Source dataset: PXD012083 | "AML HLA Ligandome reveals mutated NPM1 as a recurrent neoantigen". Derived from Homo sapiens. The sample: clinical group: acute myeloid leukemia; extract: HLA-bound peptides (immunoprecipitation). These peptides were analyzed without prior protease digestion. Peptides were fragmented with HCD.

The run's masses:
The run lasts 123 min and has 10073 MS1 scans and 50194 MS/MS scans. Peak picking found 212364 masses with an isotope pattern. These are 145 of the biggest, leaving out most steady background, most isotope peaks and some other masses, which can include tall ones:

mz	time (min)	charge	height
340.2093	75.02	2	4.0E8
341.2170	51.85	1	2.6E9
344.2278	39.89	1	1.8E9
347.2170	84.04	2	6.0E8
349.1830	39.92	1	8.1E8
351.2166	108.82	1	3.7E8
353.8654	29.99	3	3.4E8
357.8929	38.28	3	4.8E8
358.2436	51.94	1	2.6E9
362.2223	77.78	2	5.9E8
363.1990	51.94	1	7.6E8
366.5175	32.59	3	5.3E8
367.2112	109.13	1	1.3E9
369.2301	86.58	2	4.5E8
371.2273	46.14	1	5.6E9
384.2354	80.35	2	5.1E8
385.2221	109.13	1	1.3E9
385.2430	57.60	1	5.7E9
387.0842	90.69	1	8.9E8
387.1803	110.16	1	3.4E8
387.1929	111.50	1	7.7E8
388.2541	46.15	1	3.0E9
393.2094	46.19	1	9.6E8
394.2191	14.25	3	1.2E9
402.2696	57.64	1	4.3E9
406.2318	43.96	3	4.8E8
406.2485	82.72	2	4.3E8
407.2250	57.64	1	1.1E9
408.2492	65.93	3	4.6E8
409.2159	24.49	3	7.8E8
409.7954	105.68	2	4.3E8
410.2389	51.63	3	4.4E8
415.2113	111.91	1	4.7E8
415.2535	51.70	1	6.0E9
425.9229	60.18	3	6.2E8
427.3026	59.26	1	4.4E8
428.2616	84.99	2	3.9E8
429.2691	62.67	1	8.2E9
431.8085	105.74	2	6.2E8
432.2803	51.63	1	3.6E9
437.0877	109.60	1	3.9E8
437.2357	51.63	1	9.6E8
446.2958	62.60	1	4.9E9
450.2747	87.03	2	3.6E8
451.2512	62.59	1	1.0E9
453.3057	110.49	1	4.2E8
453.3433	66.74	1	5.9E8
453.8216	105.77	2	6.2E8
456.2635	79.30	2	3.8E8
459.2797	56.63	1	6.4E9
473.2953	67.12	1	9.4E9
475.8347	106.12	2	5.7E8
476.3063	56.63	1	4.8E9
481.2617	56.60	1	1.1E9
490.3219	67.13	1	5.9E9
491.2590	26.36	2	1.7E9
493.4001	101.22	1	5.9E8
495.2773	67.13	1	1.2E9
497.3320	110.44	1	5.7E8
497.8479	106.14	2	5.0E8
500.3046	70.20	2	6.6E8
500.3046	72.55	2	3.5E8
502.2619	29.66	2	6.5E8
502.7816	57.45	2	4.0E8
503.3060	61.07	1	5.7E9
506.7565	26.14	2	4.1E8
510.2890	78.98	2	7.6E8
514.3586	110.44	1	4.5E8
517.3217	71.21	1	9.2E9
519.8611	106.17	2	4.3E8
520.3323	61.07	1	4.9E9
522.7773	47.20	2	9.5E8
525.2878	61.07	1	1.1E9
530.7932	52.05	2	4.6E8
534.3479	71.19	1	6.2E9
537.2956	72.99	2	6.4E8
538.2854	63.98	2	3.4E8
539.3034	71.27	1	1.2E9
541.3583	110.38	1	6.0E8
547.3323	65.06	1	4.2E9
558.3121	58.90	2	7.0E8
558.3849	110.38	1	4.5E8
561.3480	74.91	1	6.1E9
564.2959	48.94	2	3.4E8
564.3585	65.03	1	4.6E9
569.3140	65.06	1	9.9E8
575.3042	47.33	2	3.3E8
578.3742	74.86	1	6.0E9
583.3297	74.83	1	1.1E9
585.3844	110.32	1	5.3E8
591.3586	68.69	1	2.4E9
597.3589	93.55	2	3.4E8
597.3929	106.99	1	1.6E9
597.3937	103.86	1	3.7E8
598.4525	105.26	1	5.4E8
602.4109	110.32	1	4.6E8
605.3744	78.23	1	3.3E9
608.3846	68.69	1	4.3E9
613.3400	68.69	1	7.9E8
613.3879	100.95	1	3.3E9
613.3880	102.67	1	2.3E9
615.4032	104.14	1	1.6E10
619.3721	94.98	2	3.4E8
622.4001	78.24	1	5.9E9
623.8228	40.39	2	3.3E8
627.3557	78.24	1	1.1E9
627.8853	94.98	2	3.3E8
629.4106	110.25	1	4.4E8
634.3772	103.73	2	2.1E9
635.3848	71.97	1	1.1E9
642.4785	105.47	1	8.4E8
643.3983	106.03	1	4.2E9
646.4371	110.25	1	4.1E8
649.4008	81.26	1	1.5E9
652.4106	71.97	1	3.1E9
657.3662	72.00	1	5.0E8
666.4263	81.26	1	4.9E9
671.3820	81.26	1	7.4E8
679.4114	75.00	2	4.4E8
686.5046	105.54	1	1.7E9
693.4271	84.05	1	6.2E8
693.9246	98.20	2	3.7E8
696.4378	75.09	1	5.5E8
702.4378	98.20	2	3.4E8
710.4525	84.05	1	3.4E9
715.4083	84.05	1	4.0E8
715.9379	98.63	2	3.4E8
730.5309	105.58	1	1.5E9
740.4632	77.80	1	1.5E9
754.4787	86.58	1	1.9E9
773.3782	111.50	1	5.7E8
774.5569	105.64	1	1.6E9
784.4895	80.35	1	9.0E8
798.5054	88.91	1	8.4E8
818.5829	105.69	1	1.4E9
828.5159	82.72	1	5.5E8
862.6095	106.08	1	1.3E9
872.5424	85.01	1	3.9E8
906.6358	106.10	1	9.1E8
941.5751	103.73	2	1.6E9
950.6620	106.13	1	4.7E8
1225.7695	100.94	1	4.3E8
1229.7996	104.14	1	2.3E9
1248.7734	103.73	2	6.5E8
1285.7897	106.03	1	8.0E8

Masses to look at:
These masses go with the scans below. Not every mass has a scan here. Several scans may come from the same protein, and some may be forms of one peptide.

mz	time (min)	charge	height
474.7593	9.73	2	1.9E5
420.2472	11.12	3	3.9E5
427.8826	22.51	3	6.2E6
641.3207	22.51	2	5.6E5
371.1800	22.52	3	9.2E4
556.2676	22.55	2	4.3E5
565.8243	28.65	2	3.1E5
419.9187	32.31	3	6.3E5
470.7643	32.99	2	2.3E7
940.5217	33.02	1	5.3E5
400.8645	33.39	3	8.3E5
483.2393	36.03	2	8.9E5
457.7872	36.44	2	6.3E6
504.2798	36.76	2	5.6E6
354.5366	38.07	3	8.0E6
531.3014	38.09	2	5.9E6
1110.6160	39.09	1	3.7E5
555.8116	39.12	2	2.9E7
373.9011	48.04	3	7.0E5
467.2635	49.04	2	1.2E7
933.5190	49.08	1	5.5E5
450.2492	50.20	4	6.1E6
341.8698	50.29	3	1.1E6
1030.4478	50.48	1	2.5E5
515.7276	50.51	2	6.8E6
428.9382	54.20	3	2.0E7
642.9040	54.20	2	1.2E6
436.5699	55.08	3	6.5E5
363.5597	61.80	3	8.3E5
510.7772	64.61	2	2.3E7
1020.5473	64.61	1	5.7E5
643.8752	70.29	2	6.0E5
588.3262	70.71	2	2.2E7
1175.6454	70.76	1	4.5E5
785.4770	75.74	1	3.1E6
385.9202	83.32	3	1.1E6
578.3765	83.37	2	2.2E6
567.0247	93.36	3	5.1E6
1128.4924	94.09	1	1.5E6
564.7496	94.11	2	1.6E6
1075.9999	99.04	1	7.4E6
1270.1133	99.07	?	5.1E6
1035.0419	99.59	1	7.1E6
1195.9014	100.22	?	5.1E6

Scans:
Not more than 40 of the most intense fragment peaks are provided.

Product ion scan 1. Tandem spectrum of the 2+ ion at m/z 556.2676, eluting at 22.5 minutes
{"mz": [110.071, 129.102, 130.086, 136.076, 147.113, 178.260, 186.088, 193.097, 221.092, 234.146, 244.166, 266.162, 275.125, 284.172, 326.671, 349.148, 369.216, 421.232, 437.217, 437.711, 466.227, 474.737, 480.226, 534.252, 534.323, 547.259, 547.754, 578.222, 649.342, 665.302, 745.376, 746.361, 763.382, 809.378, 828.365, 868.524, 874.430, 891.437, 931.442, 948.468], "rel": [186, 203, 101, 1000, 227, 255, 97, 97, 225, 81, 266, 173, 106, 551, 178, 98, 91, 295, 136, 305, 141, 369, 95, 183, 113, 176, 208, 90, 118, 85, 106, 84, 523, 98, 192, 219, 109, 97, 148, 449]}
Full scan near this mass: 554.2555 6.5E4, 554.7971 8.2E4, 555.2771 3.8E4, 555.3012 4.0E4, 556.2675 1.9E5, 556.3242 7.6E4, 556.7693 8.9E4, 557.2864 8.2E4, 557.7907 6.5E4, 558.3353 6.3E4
Fragment ions: 147.11 is y1 | 284.17 is y2 | 421.23 is y3 | 649.34 is y5 | 763.38 is y6 | 891.44 is y7 | 948.47 is y8 | 474.74 is y8²⁺ | 221.09 is b2 | 349.15 is b3 | 578.22 is b5 | 828.37 is b7 | 129.10 is y1-H2O | 130.09 is y1-NH3 | 266.16 is y2-H2O | 745.38 is y6-H2O | 746.36 is y6-NH3 | 437.22 is y7-H2O²⁺ | 437.71 is y7-NH3²⁺ | 931.44 is y8-NH3 | 466.23 is y8-NH3²⁺ | 193.10 is a2 | 547.26 is precursor-H2O²⁺ | 547.75 is precursor-NH3²⁺ | 186.09 is internal GQ | 275.13 is internal HH | 110.07 is imm. H | 136.08 is imm. Y
Suggested sequence: YGQNDIHHK
Probability: 99%

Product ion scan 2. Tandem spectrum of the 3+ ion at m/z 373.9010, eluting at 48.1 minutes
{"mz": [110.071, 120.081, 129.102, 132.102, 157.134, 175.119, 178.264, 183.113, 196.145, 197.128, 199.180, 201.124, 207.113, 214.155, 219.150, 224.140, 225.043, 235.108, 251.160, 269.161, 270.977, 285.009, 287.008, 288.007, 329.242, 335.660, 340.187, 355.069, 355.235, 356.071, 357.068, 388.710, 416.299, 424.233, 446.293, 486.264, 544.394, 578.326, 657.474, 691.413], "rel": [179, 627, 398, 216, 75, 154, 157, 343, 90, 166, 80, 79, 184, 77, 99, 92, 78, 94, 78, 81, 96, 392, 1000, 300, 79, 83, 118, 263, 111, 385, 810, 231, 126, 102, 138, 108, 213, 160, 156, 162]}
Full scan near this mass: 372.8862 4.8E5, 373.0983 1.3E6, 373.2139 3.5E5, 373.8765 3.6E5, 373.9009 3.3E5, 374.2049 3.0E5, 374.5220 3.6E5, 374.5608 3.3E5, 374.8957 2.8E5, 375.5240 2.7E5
Fragment ions: 175.12 is y1 | 416.30 is y3 | 544.39 is y4 | 657.47 is y5 | 329.24 is y5²⁺ | 446.29 is y7²⁺ | 201.12 is a2 | 120.08 is imm. F
Suggested sequence: EVSFIKKLR
Probability: 98%

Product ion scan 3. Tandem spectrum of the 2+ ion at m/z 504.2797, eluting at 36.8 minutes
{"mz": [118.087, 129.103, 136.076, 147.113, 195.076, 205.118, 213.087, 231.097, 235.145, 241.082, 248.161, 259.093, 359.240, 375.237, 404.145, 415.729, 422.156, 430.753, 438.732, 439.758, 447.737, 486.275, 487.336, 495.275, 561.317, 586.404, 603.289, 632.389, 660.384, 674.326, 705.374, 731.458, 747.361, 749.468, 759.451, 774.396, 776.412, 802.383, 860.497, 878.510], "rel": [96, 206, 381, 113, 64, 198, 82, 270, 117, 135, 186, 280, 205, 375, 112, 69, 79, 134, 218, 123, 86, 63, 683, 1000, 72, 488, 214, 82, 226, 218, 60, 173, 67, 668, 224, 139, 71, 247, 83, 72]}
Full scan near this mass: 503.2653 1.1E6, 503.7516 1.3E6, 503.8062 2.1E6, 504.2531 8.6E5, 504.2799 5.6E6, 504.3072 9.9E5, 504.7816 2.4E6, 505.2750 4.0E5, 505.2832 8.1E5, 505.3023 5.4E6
Fragment ions: 359.24 is y3 | 487.34 is y4 | 586.40 is y5 | 749.47 is y6 | 375.24 is y6²⁺ | 878.51 is y7 | 439.76 is y7²⁺ | 259.09 is b2 | 422.16 is b3 | 438.73 is b7²⁺ | 860.50 is y7-H2O | 430.75 is y7-H2O²⁺ | 241.08 is b2-H2O | 404.15 is b3-H2O | 231.10 is a2 | 495.28 is precursor-H2O²⁺ | 136.08 is imm. Y
Suggested sequence: EEYVKRAL
Probability: 99%

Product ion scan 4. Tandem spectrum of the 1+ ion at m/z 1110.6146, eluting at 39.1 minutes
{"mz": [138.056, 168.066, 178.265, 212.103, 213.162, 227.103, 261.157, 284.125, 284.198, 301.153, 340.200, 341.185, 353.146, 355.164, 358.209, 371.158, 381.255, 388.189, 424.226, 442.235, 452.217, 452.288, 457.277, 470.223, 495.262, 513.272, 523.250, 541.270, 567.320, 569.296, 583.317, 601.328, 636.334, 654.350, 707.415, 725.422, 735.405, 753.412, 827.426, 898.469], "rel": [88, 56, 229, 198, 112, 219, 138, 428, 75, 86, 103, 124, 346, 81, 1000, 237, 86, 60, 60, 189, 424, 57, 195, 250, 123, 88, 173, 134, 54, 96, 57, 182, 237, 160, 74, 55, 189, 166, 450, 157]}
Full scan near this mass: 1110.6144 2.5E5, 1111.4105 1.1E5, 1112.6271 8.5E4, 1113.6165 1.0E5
Fragment ions: 261.16 is y2 | 358.21 is y3 | 457.28 is y4 | 601.33 is y6 | 827.43 is y8 | 898.47 is y9 | 213.16 is b2 | 284.20 is b3 | 381.26 is b4 | 567.32 is b6 | 654.35 is b7 | 753.41 is b8 | 340.20 is y3-H2O | 583.32 is y6-H2O | 636.33 is b7-H2O | 735.41 is b8-H2O | 725.42 is a8 | 212.10 is internal PN | 227.10 is internal PE | 284.13 is internal PEG | 341.19 is internal GSVP | 355.16 is internal APEG | 371.16 is internal PEGS | 470.22 is internal PEGSV
Suggested sequence: VLAPEGSVPNK
Probability: 99%

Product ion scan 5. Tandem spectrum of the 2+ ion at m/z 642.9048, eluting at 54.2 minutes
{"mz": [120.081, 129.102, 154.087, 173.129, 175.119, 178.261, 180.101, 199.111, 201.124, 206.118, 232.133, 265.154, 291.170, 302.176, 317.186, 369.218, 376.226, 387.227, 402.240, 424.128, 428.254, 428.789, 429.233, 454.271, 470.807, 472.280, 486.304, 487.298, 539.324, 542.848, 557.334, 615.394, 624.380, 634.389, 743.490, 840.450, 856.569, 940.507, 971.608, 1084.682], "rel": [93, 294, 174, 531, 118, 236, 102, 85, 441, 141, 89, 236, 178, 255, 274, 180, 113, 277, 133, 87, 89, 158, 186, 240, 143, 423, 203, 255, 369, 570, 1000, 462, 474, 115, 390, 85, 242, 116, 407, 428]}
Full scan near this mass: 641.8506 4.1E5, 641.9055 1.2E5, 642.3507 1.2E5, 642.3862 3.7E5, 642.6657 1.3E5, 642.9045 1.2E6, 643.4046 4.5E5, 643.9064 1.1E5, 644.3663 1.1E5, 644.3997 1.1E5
Fragment ions: 175.12 is y1 | 487.30 is y4 | 615.39 is y5 | 743.49 is y6 | 856.57 is y7 | 428.79 is y7²⁺ | 971.61 is y8 | 486.30 is y8²⁺ | 1084.68 is y9 | 542.85 is y9²⁺ | 201.12 is b2 | 429.23 is b4 | 173.13 is a2 | 634.39 is precursor-NH3²⁺
Suggested sequence: TVLDLKKAIQR
Probability: 99%

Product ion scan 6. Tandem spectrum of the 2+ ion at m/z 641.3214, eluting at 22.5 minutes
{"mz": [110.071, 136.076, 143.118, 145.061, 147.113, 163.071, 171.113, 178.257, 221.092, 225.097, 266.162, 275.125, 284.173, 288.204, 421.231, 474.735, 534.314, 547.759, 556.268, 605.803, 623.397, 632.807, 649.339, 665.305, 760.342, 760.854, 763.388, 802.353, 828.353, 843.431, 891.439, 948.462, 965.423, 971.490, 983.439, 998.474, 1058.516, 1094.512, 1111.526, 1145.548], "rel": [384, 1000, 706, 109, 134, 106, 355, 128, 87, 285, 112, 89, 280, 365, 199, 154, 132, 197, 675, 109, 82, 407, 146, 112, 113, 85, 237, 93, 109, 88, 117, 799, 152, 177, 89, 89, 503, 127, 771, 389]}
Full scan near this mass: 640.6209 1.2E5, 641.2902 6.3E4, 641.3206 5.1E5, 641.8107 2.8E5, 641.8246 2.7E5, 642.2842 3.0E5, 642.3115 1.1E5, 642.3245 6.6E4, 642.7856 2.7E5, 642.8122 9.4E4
Relative to scan 1, this peptide measures about 170.11 Da heavier. The peaks in common include that scan's y1, y2, y3, y5, y6, y7, y8 and y8²⁺. Shifted by that mass: that scan's b7 to 998.47 (b9 here).
Fragment ions: 147.11 is y1 | 284.17 is y2 | 421.23 is y3 | 534.31 is y4 | 649.34 is y5 | 763.39 is y6 | 891.44 is y7 | 948.46 is y8 | 474.74 is y8²⁺ | 1111.53 is y9 | 556.27 is y9²⁺ | 605.80 is y10²⁺ | 171.11 is b2 | 998.47 is b9 | 266.16 is y2-H2O | 1094.51 is y9-NH3 | 547.76 is y9-NH3²⁺ | 143.12 is a2 | 632.81 is precursor-NH3²⁺ | 221.09 is internal YG | 275.13 is internal HH | 110.07 is imm. H | 136.08 is imm. Y
Suggested sequence: AVYGQNDIHHK
Probability: 99%

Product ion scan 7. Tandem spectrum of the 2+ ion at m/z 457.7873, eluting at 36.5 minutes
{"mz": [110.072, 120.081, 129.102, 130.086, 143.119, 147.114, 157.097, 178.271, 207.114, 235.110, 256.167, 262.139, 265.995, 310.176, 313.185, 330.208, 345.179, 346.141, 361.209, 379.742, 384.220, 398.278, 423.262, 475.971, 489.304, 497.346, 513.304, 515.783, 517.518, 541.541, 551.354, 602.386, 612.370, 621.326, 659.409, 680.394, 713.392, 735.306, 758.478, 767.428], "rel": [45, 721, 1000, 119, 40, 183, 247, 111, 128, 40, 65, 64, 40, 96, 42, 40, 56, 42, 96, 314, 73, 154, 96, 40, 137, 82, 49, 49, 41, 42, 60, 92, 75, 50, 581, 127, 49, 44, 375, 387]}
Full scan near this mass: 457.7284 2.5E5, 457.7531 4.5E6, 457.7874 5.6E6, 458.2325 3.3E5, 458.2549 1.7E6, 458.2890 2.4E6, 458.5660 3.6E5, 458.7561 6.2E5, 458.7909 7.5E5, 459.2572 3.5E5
Fragment ions: 147.11 is y1 | 262.14 is y2 | 361.21 is y3 | 489.30 is y4 | 602.39 is y5 | 659.41 is y6 | 330.21 is y6²⁺ | 758.48 is y7 | 379.74 is y7²⁺ | 157.10 is b2 | 256.17 is b3 | 313.19 is b4 | 130.09 is y1-NH3 | 129.10 is a2 | 398.28 is internal VGIK
Suggested sequence: GVVGIKVDK
Probability: 99%

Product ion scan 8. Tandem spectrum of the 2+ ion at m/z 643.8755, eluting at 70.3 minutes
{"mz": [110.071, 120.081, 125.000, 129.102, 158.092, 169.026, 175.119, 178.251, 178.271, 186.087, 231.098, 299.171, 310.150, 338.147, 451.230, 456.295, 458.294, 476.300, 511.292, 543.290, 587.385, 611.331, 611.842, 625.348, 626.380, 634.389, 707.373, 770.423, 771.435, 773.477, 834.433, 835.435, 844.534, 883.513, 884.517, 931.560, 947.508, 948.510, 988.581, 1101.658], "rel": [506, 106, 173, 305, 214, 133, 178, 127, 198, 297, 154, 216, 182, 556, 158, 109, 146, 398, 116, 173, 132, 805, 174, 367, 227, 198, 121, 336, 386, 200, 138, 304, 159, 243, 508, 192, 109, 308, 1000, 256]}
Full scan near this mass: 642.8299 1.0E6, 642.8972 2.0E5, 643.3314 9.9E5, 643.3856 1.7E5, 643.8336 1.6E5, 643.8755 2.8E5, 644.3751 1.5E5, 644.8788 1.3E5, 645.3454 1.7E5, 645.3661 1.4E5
Fragment ions: 175.12 is y1 | 587.39 is y5 | 773.48 is y7 | 844.53 is y8 | 931.56 is y9 | 988.58 is y10 | 1101.66 is y11 | 186.09 is b2 | 299.17 is b3 | 158.09 is a2
Suggested sequence: NAIGSASVVTVLR
Probability: 99%

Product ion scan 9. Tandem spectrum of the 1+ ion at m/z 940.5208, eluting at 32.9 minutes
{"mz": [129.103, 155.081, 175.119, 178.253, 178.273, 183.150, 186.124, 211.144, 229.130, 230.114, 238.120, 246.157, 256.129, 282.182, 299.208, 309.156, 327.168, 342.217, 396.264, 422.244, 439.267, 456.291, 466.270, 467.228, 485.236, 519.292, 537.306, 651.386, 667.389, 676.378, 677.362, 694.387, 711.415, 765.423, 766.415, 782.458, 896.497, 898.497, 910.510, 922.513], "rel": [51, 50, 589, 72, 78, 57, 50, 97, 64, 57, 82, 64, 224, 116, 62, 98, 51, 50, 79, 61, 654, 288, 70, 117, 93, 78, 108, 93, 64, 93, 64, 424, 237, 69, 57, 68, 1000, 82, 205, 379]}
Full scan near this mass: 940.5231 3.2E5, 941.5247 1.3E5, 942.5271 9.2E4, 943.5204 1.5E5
Fragment ions: 175.12 is y1 | 246.16 is y2 | 456.29 is y4 | 711.42 is y7 | 782.46 is y8 | 230.11 is b3 | 327.17 is b4 | 485.24 is b6 | 766.42 is b9 | 694.39 is y7-NH3 | 765.42 is y8-NH3 | 467.23 is b6-H2O | 677.36 is b8-H2O | 922.51 is precursor-H2O | 155.08 is internal PG | 183.15 is internal PL-CO | 211.14 is internal PL | 238.12 is internal PGT-H2O | 256.13 is internal PGT | 282.18 is internal PLA | 466.27 is internal PGTPL | 537.31 is internal PGTPLA
Suggested sequence: SAAPGTPLAR
Probability: 99%

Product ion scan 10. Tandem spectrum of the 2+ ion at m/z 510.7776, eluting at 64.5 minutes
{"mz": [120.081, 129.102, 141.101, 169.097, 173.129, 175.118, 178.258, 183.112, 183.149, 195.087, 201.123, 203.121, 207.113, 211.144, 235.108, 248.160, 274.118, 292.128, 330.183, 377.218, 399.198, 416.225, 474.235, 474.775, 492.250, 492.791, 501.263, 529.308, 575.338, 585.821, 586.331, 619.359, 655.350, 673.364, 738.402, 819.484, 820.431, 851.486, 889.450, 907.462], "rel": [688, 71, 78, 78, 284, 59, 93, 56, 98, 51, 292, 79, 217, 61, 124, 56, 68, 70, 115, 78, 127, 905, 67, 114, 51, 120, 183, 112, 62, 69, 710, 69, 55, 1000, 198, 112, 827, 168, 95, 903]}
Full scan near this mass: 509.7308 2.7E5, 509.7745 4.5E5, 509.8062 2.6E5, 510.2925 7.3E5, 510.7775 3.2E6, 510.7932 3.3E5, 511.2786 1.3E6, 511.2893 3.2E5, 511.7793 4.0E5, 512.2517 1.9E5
Fragment ions: 175.12 is y1 | 416.23 is y4 | 529.31 is y5 | 586.33 is y6 | 673.36 is y7 | 820.43 is y8 | 907.46 is y9 | 201.12 is b2 | 492.25 is b5 | 399.20 is y4-NH3 | 655.35 is y7-H2O | 889.45 is y9-H2O | 183.11 is b2-H2O | 330.18 is b3-H2O | 474.24 is b5-H2O | 173.13 is a2 | 183.15 is internal LP-CO | 207.11 is internal SF-CO | 211.14 is internal LP | 235.11 is internal SF | 274.12 is internal FSG-H2O | 292.13 is internal FSG | 120.08 is imm. F
Suggested sequence: ISFSGLPSGR
Probability: 99%

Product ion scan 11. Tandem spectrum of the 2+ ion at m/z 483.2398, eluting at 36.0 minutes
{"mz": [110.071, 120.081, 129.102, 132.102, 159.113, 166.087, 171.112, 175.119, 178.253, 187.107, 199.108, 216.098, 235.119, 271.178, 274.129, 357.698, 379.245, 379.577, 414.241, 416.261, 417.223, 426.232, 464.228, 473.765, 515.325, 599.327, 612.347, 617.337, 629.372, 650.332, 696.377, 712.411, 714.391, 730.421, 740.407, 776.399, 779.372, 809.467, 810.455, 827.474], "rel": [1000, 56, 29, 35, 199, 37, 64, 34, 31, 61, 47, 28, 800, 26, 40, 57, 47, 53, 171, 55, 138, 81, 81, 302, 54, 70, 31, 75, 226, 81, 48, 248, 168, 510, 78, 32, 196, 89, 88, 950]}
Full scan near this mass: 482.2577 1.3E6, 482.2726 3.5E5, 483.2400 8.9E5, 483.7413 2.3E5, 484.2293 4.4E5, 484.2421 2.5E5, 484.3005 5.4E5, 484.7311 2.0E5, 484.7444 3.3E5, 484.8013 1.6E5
Fragment ions: 175.12 is y1 | 464.23 is y4 | 650.33 is y6 | 779.37 is y7 | 187.11 is b2 | 159.11 is a2
Suggested sequence: SVESVGTMR
Probability: 60%
Other contenders: something else [40%]

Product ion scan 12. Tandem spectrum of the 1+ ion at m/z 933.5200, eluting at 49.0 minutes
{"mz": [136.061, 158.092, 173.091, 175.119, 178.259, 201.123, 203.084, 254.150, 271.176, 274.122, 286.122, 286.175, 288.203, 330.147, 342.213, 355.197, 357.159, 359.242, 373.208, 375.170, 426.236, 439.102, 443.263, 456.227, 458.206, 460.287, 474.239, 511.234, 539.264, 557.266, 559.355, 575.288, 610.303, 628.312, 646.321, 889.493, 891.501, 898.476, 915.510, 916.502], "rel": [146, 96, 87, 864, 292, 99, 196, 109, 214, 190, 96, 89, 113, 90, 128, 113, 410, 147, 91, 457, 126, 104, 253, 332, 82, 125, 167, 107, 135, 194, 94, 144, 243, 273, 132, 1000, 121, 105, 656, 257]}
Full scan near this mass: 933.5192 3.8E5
Fragment ions: 175.12 is y1 | 288.20 is y2 | 359.24 is y3 | 460.29 is y4 | 559.36 is y5 | 203.08 is b2 | 274.12 is b3 | 375.17 is b4 | 474.24 is b5 | 575.29 is b6 | 646.32 is b7 | 443.26 is y4-NH3 | 357.16 is b4-H2O | 456.23 is b5-H2O | 628.31 is b7-H2O | 915.51 is precursor-H2O | 173.09 is internal AT | 201.12 is internal TV | 286.18 is internal TAL | 373.21 is internal ATVT
Suggested sequence: AMATVTALR
Probability: 99%

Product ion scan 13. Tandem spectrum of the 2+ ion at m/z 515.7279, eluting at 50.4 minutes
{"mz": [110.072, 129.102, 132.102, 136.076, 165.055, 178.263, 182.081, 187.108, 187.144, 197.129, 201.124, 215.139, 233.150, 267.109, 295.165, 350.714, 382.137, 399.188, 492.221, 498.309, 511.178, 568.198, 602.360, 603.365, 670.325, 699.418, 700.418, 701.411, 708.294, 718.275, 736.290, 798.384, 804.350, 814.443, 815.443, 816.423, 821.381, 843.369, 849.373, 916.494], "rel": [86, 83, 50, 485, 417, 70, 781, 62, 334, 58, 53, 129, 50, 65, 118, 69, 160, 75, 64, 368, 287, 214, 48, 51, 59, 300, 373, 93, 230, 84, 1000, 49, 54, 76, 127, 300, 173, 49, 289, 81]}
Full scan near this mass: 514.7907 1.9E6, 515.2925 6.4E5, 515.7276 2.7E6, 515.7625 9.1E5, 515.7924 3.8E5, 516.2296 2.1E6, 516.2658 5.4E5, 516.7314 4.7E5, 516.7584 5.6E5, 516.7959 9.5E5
Fragment ions: 182.08 is y1 | 295.17 is y2 | 382.14 is b3 | 511.18 is b4 | 568.20 is b5 | 736.29 is b7 | 849.37 is b8 | 718.28 is b7-H2O | 708.29 is a7 | 821.38 is a8 | 267.11 is internal EH | 110.07 is imm. H | 136.08 is imm. Y
Suggested sequence: DEHEGPALY
Probability: 99%

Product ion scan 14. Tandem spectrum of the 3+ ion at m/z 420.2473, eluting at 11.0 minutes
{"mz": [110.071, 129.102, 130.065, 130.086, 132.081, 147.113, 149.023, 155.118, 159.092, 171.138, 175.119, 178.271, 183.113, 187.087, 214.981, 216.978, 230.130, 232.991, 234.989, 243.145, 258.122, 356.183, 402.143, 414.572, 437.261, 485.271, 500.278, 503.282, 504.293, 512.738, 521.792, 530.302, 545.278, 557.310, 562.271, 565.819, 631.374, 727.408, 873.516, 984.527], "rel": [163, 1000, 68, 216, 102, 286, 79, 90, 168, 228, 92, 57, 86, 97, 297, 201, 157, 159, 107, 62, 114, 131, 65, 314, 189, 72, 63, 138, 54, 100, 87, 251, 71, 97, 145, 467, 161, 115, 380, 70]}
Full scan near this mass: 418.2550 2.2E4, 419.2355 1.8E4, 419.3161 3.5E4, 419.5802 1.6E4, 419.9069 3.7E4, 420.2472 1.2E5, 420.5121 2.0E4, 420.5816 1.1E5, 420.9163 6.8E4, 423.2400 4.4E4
Fragment ions: 147.11 is y1 | 503.28 is y4 | 631.37 is y5 | 873.52 is y8 | 437.26 is y8²⁺ | 530.30 is y9²⁺ | 565.82 is y10²⁺ | 129.10 is y1-H2O | 130.09 is y1-NH3 | 485.27 is y4-H2O | 521.79 is y9-NH3²⁺ | 557.31 is y10-NH3²⁺ | 183.11 is b2-NH3 | 414.57 is precursor-NH3³⁺ | 230.13 is internal AW-CO | 243.15 is internal GGK | 258.12 is internal AW | 159.09 is imm. W
Suggested sequence: KAWGGKKENLK
Probability: 99%

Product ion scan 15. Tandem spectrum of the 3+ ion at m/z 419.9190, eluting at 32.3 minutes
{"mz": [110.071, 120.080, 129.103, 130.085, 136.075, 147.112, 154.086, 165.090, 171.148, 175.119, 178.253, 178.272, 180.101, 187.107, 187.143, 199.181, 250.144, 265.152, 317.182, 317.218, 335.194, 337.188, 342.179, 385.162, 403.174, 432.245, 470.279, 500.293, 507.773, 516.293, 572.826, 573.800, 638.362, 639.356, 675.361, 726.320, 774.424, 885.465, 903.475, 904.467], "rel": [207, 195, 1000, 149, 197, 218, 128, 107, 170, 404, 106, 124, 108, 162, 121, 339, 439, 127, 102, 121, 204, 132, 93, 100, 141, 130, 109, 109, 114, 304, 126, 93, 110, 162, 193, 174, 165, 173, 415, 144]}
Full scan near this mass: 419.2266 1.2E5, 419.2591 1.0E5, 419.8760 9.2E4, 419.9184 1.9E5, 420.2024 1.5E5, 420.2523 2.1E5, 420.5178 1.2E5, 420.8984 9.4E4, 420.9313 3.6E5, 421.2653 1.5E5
Fragment ions: 147.11 is y1 | 317.22 is y3 | 432.25 is y4 | 675.36 is y6 | 774.42 is y7 | 903.48 is y8 | 516.29 is y9²⁺ | 572.83 is y10²⁺ | 129.10 is y1-H2O | 130.09 is y1-NH3 | 885.47 is y8-H2O | 507.77 is y9-NH3²⁺ | 199.18 is a2
Suggested sequence: IIKEVDKDGLK
Probability: 99%

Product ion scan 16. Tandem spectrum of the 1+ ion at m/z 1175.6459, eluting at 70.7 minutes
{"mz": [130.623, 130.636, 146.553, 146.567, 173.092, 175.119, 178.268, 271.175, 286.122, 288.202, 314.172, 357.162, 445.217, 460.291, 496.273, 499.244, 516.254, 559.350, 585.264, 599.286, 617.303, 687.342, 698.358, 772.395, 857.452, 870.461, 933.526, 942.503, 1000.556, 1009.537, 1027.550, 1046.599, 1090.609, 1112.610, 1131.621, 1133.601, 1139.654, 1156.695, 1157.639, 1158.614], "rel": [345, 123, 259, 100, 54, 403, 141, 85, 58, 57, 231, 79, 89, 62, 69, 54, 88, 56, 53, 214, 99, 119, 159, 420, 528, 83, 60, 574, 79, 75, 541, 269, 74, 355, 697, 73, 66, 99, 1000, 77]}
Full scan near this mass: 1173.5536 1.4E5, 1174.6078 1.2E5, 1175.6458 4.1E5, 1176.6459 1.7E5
Against scan 12, this peptide measures about 242.13 Da heavier. Shared peaks include scan 12's y1, y2, y4 and y5. Moved by the same mass: scan 12's b2 to 445.22 (b4 here), b3 to 516.25 (b5 here), b4 to 617.30 (b6 here).
Fragment ions: 175.12 is y1 | 288.20 is y2 | 460.29 is y4 | 559.35 is y5 | 933.53 is y9 | 1046.60 is y10 | 314.17 is b3 | 445.22 is b4 | 516.25 is b5 | 617.30 is b6 | 599.29 is b6-H2O | 698.36 is b7-H2O | 1157.64 is precursor-H2O | 1158.61 is precursor-NH3
Suggested sequence: EIAMATVTALR
Probability: 99%

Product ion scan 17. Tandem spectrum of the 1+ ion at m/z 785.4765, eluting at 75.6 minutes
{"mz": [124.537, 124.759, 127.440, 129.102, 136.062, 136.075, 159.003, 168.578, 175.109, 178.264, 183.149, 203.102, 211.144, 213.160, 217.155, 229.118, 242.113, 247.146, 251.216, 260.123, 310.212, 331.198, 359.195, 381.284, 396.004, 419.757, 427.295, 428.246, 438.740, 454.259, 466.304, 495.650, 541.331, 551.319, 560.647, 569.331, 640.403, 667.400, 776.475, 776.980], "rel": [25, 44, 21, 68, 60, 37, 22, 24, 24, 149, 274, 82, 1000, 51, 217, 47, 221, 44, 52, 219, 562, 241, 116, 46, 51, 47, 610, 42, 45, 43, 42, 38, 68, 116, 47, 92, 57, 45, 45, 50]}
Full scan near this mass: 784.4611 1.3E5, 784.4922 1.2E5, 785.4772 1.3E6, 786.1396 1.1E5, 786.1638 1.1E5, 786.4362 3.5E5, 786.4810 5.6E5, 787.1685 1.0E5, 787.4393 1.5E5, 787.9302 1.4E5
Fragment ions: 217.16 is y2 | 427.30 is y4 | 203.10 is b2 | 260.12 is b3 | 359.20 is b4 | 569.33 is b6 | 551.32 is b6-H2O | 175.11 is a2 | 331.20 is a4 | 541.33 is a6 | 310.21 is internal VPL
Suggested sequence: TTGVPLVV
Probability: 95%

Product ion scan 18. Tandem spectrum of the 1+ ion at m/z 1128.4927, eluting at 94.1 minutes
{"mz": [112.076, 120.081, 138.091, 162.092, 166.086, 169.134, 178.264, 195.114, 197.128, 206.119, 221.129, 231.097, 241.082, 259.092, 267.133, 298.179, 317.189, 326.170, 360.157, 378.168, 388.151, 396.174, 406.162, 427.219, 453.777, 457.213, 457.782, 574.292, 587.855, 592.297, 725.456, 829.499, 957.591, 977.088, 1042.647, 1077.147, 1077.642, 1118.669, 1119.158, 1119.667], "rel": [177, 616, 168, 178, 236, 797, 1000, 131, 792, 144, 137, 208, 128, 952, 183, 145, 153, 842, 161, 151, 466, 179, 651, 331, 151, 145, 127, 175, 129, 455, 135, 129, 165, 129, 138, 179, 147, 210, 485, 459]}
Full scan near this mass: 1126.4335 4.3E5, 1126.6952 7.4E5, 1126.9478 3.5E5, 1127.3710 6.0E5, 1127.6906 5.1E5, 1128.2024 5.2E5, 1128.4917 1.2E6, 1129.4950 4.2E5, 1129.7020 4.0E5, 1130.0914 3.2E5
Fragment ions: 166.09 is y1 | 267.13 is y2 | 396.17 is y3 | 592.30 is y5 | 259.09 is b2 | 406.16 is b3 | 574.29 is y5-H2O | 231.10 is a2 | 378.17 is a3 | 326.17 is internal PVE | 427.22 is internal PVET | 457.21 is internal MPVE | 120.08 is imm. F
Suggested sequence: EEFMPVETF
Probability: 99%

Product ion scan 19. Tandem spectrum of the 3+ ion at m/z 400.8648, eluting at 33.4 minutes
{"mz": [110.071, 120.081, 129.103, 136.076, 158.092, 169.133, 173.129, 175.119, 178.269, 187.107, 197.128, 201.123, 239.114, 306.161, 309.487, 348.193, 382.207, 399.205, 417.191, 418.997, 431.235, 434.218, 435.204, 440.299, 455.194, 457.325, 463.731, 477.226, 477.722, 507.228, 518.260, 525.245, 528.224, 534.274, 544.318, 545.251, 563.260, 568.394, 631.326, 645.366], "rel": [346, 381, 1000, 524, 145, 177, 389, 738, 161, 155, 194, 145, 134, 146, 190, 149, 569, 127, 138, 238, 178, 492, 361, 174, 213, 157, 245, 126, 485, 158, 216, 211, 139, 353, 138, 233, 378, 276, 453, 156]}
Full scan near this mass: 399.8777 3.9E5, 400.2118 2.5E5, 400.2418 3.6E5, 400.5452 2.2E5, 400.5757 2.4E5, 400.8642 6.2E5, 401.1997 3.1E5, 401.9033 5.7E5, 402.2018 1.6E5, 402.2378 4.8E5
Fragment ions: 175.12 is y1 | 306.16 is y2 | 434.22 is y3 | 563.26 is y4 | 525.25 is b5 | 158.09 is y1-NH3 | 417.19 is y3-NH3 | 545.25 is y4-H2O | 507.23 is b5-H2O | 110.07 is imm. H
Suggested sequence: NTHTALEQMR
Probability: 99%
Another precursor seems to contribute: RILGKPVMER, 3+, precursor 400.24. Ions: 435.20 is y3 | 440.30 is b4 | 534.27 is y4 | 568.39 is b5 | 631.33 is y5

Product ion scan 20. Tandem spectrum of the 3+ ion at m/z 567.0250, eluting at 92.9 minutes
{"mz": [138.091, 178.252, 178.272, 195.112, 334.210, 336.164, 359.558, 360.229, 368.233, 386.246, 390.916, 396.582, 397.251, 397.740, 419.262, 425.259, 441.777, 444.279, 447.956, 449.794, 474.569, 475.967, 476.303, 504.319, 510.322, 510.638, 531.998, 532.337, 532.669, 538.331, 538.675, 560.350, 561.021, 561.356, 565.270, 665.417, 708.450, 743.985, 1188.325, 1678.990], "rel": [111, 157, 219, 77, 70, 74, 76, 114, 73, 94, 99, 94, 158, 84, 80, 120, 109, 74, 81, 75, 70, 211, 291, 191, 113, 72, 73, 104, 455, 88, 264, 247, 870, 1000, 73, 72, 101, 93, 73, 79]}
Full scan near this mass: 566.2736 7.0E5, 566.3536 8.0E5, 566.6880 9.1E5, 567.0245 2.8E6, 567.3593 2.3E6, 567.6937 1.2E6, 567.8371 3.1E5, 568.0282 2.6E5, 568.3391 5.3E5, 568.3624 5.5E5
Fragment ions: none
Suggested sequence: no peptide assigned

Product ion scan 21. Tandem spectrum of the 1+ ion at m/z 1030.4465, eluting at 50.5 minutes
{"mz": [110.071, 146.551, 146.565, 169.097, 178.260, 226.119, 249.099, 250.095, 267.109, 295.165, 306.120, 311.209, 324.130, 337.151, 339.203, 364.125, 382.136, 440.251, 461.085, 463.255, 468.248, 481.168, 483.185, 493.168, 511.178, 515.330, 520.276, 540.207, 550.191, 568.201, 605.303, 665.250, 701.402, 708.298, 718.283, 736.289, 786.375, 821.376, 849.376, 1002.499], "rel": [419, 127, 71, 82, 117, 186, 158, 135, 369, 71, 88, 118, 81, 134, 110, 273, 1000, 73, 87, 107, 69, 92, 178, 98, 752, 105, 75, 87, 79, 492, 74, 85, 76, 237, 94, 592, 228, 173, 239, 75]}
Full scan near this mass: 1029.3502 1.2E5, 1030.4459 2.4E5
The same neutral mass as scan 13, at another charge and at about the same time. The peaks in common include that scan's b3, b4, b5, b7, b8 and y2.
Fragment ions: 295.17 is y2 | 463.26 is y4 | 520.28 is y5 | 786.38 is y7 | 382.14 is b3 | 511.18 is b4 | 568.20 is b5 | 665.25 is b6 | 736.29 is b7 | 849.38 is b8 | 493.17 is b4-H2O | 550.19 is b5-H2O | 718.28 is b7-H2O | 483.19 is a4 | 540.21 is a5 | 708.30 is a7 | 821.38 is a8 | 169.10 is internal PA | 226.12 is internal GPA | 249.10 is internal EH-H2O | 267.11 is internal EH | 306.12 is internal HEG-H2O | 324.13 is internal HEG | 339.20 is internal GPAL | 110.07 is imm. H
Suggested sequence: DEHEGPALY
Probability: 99%

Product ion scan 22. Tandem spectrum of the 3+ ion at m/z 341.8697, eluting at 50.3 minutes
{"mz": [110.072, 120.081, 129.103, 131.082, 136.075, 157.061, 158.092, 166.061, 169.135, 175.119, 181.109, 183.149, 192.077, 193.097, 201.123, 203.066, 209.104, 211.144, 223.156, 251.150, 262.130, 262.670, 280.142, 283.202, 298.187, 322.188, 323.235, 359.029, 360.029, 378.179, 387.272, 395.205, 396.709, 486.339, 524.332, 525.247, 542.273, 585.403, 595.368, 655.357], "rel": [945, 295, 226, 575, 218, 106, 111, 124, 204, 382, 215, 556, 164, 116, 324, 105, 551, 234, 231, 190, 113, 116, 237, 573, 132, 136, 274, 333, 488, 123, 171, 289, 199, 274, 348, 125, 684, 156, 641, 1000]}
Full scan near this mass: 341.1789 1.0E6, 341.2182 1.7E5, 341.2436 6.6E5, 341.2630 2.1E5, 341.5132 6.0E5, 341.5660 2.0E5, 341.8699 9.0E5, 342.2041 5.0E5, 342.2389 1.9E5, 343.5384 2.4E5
Fragment ions: 387.27 is y3 | 524.33 is y4 | 262.67 is y4²⁺ | 595.37 is y5 | 298.19 is y5²⁺ | 201.12 is b2 | 322.19 is internal IAH | 110.07 is imm. H
Suggested sequence: LSDIAHRIV
Probability: 99%

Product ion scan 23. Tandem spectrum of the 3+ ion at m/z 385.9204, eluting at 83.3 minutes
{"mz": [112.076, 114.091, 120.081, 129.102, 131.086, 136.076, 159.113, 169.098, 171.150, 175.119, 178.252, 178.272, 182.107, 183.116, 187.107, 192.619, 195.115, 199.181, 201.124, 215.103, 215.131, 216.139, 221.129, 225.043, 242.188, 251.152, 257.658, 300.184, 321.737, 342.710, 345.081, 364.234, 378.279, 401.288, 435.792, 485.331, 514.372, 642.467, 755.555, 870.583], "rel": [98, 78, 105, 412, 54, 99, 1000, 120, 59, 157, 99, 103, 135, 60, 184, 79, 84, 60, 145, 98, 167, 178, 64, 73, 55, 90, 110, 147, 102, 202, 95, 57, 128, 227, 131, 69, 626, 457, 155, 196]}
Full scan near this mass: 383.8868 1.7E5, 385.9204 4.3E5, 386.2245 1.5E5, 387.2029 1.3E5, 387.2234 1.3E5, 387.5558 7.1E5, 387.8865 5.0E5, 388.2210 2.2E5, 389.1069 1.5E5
Fragment ions: 175.12 is y1 | 401.29 is y3 | 514.37 is y4 | 642.47 is y5 | 321.74 is y5²⁺ | 755.56 is y6 | 378.28 is y6²⁺ | 870.58 is y7 | 435.79 is y7²⁺ | 485.33 is y8²⁺ | 187.11 is b2 | 169.10 is b2-H2O | 159.11 is a2 | 215.10 is internal VD | 242.19 is internal IK
Suggested sequence: SVVDIKLLLR
Probability: 99%

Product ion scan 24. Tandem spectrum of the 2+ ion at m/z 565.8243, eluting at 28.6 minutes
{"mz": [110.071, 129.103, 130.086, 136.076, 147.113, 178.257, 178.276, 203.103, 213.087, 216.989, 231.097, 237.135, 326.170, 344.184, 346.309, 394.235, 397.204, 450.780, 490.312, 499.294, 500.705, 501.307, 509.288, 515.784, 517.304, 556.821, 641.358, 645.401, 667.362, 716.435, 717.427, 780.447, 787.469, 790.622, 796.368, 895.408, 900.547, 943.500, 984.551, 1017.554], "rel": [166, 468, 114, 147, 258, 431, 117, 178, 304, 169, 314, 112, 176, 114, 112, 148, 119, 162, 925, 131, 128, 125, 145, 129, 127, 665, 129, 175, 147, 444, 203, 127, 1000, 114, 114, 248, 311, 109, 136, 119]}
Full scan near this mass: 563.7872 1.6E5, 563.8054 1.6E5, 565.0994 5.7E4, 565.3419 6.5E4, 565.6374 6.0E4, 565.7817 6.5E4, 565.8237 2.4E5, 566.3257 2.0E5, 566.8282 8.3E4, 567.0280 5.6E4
Fragment ions: 147.11 is y1 | 517.30 is y4 | 645.40 is y5 | 716.44 is y6 | 787.47 is y7 | 394.24 is y7²⁺ | 900.55 is y8 | 450.78 is y8²⁺ | 501.31 is y9²⁺ | 231.10 is b2 | 344.18 is b3 | 984.55 is b9 | 129.10 is y1-H2O | 130.09 is y1-NH3 | 499.29 is y4-H2O | 213.09 is b2-H2O | 326.17 is b3-H2O | 397.20 is b4-H2O | 203.10 is a2 | 556.82 is precursor-H2O²⁺
Suggested sequence: ETIAAKQIEK
Probability: 99%

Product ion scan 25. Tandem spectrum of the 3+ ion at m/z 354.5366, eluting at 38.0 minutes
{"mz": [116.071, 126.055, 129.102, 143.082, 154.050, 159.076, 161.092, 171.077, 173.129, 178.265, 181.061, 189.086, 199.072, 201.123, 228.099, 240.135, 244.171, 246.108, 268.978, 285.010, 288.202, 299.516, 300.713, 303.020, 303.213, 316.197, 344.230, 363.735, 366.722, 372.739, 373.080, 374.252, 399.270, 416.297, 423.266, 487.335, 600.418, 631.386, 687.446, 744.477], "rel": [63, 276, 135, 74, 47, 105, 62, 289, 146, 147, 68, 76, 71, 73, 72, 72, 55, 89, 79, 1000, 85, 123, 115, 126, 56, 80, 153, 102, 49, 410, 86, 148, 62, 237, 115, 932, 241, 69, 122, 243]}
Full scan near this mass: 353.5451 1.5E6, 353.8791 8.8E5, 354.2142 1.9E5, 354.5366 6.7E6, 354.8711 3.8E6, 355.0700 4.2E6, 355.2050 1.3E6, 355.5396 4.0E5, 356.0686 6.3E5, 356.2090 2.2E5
Fragment ions: 288.20 is y2 | 416.30 is y3 | 487.34 is y4 | 244.17 is y4²⁺ | 600.42 is y5 | 300.71 is y5²⁺ | 687.45 is y6 | 344.23 is y6²⁺ | 744.48 is y7 | 372.74 is y7²⁺ | 423.27 is y8²⁺ | 399.27 is y3-NH3 | 363.74 is y7-H2O²⁺ | 199.07 is b2-H2O | 189.09 is a2 | 159.08 is internal TG | 173.13 is internal SI-CO | 201.12 is internal SI | 228.10 is internal STG-H2O | 246.11 is internal STG
Suggested sequence: ESTGSIAKRL
Probability: 99%

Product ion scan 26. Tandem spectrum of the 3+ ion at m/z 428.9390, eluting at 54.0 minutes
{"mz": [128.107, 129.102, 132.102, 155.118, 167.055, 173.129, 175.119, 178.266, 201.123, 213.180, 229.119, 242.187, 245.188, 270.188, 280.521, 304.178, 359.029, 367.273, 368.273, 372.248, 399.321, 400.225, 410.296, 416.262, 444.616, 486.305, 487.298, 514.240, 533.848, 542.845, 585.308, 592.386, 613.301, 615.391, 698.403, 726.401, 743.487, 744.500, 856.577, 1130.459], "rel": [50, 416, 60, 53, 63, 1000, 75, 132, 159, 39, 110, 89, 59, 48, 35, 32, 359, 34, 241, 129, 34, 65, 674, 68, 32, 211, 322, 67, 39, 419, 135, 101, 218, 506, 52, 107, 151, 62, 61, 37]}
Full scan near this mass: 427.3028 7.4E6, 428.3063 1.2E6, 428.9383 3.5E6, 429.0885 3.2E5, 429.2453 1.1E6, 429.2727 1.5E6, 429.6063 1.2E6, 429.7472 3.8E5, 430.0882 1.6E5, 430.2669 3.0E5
Same neutral mass as scan 5, in a different charge state and at about the same time. The peaks in common include that scan's b2, y1, y4, y5, y6, y7, y8²⁺ and y9²⁺.
Fragment ions: 175.12 is y1 | 416.26 is y3 | 487.30 is y4 | 615.39 is y5 | 743.49 is y6 | 372.25 is y6²⁺ | 856.58 is y7 | 486.31 is y8²⁺ | 542.85 is y9²⁺ | 592.39 is y10²⁺ | 201.12 is b2 | 173.13 is a2 | 229.12 is internal LD | 242.19 is internal LK
Suggested sequence: TVLDLKKAIQR
Probability: 99%

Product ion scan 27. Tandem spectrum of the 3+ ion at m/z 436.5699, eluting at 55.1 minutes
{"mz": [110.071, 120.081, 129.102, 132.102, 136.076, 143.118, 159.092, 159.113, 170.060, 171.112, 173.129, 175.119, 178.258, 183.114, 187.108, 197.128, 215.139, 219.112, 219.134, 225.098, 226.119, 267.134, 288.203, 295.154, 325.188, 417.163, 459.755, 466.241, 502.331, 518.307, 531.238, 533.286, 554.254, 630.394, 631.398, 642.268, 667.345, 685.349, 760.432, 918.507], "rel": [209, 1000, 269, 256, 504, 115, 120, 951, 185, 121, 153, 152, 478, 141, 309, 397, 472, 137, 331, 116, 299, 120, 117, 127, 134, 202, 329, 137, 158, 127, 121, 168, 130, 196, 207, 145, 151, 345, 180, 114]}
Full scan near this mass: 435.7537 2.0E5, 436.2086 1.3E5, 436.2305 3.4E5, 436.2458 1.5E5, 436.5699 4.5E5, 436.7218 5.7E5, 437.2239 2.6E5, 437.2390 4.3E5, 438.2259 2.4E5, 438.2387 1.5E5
Fragment ions: 518.31 is y4 | 631.40 is y5 | 760.43 is y6 | 918.51 is y8 | 459.76 is y8²⁺ | 533.29 is y9²⁺ | 129.10 is y1-H2O | 215.14 is a2 | 120.08 is imm. F
Suggested sequence: EIFGTELTRNK
Probability: 99%

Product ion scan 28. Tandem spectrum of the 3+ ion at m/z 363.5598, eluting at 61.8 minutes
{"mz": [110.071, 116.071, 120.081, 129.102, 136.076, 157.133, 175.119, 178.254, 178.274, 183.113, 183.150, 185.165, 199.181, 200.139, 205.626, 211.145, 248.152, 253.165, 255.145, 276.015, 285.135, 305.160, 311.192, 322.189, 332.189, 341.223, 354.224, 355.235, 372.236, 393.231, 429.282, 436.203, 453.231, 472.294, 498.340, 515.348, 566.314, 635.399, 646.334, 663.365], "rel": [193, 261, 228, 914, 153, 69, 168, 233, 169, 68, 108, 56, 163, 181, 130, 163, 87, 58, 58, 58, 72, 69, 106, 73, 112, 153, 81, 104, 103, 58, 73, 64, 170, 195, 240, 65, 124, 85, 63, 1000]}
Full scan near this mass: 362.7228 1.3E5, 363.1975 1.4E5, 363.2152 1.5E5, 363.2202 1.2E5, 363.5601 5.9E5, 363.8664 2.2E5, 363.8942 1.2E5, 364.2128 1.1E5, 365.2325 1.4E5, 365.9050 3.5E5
Fragment ions: 175.12 is y1 | 322.19 is y2 | 453.23 is y3 | 566.31 is y4 | 663.37 is y5 | 332.19 is y5²⁺ | 305.16 is y2-NH3 | 436.20 is y3-NH3 | 646.33 is y5-NH3 | 199.18 is a2 | 120.08 is imm. F
Suggested sequence: LIAKPIMFR
Probability: 99%

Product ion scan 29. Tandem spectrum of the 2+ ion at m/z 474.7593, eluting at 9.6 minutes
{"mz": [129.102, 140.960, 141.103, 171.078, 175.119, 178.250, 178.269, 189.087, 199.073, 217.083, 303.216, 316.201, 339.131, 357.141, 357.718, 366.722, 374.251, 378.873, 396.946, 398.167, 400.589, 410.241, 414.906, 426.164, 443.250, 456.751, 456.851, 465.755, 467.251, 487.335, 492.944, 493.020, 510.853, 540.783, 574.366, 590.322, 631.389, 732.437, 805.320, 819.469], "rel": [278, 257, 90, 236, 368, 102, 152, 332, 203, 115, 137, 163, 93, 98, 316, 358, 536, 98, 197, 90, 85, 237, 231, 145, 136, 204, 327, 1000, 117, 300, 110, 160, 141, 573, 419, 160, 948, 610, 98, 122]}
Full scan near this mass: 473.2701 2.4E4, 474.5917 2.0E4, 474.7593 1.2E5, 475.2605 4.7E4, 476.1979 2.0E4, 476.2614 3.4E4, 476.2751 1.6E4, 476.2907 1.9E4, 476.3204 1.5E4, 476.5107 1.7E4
Relative to scan 25, the neutral mass is about 113.08 Da lighter. Moved by the same mass: scan 25's y2 to 175.12 (y1 here), y3 to 303.22 (y2 here), y4 to 374.25 (y3 here), y5 to 487.34 (y4 here), y6 to 574.37 (y5 here).
Fragment ions: 175.12 is y1 | 303.22 is y2 | 374.25 is y3 | 487.34 is y4 | 574.37 is y5 | 631.39 is y6 | 316.20 is y6²⁺ | 732.44 is y7 | 366.72 is y7²⁺ | 819.47 is y8 | 410.24 is y8²⁺ | 217.08 is b2 | 357.72 is y7-H2O²⁺ | 199.07 is b2-H2O | 357.14 is b4-H2O | 189.09 is a2 | 465.76 is precursor-H2O²⁺
Suggested sequence: ESTGSIAKR
Probability: 99%

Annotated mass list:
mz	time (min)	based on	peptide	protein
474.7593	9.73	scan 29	ESTGSIAKR	ALDOA
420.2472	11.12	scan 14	KAWGGKKENLK	ALDOA
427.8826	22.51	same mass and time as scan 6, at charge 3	AVYGQNDIHHK	G3BP2
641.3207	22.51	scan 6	AVYGQNDIHHK	G3BP2
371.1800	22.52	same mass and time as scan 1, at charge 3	YGQNDIHHK	G3BP2
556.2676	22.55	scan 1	YGQNDIHHK	G3BP2
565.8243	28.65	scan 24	ETIAAKQIEK	SGSM3
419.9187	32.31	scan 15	IIKEVDKDGLK	UBR4
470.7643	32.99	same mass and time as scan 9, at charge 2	SAAPGTPLAR	ZFP36
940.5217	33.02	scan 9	SAAPGTPLAR	ZFP36
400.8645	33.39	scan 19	NTHTALEQMR	CLP1
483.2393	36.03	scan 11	SVESVGTMR (uncertain)	STK3, if the peptide is right
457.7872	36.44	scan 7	GVVGIKVDK	ALDOA
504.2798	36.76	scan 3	EEYVKRAL	ALDOA
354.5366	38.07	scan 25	ESTGSIAKRL	ALDOA
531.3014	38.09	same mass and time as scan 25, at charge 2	ESTGSIAKRL	ALDOA
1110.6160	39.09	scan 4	VLAPEGSVPNK	G3BP2
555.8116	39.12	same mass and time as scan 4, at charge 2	VLAPEGSVPNK	G3BP2
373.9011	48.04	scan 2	EVSFIKKLR	SNRNP25
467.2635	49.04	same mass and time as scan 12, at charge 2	AMATVTALR	ALDOA (or a close relative)
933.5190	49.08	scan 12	AMATVTALR	ALDOA (or a close relative)
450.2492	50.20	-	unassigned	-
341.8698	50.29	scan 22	LSDIAHRIV	ALDOA
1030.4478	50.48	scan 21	DEHEGPALY	PSMB2
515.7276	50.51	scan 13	DEHEGPALY	PSMB2
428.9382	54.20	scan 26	TVLDLKKAIQR	SNRNP25
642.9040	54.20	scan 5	TVLDLKKAIQR	SNRNP25
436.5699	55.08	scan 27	EIFGTELTRNK	CLP1
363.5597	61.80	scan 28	LIAKPIMFR	G3BP2
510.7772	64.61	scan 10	ISFSGLPSGR	ZFP36
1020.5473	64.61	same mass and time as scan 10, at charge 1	ISFSGLPSGR	ZFP36
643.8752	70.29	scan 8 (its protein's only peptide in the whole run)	NAIGSASVVTVLR	NPTN (rests on one peptide)
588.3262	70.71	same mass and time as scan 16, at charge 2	EIAMATVTALR	ALDOA (or a close relative)
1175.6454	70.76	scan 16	EIAMATVTALR	ALDOA (or a close relative)
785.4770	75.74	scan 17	TTGVPLVV	UBR4
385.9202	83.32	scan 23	SVVDIKLLLR	SGSM3
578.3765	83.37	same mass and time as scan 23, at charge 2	SVVDIKLLLR	SGSM3
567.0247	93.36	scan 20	unassigned	-
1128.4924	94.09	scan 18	EEFMPVETF	UBR4
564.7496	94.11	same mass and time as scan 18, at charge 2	EEFMPVETF	UBR4
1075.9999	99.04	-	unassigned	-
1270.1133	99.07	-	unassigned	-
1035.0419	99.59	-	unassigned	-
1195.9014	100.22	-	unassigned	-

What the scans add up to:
- Scans 1, 4, 6 and 28: 4 peptides of Ras GTPase-activating protein-binding protein 2 (G3BP2, Q9UN86). These scans cover residues 54-64, 113-123 and 389-397 of its 482 residues.
- Scans 2, 5 and 26: 2 peptides of U11/U12 small nuclear ribonucleoprotein 25 kDa protein (SNRNP25, Q9BV90). These scans cover residues 62-72 and 122-130 of its 132 residues.
- Scans 3, 7, 12, 14, 16, 22, 25 and 29: 8 peptides of Fructose-bisphosphate aldolase A (ALDOA, P04075). These scans cover residues 16-24, 35-44, 103-111, 248-258, 312-322 and 326-333 of its 364 residues. 2 of the peptides could also come from a close relative.
- Scans 9 and 10: 2 peptides of mRNA decay activator protein ZFP36 (ZFP36, P26651). These scans cover residues 185-194 and 233-242 of its 326 residues.
- Scans 15, 17 and 18: 3 peptides of E3 ubiquitin-protein ligase UBR4 (UBR4, Q5T4S7). These scans cover residues 689-699, 2183-2190 and 5147-5155 of its 5183 residues.
- Scans 19 and 27: 2 peptides of Polyribonucleotide 5'-hydroxyl-kinase Clp1 (CLP1, Q92989). These scans cover residues 43-53 and 95-104 of its 425 residues.
- Scans 23 and 24: 2 peptides of Small G protein signaling modulator 3 (SGSM3, Q96HU1). These scans cover residues 152-161 and 287-296 of its 749 residues.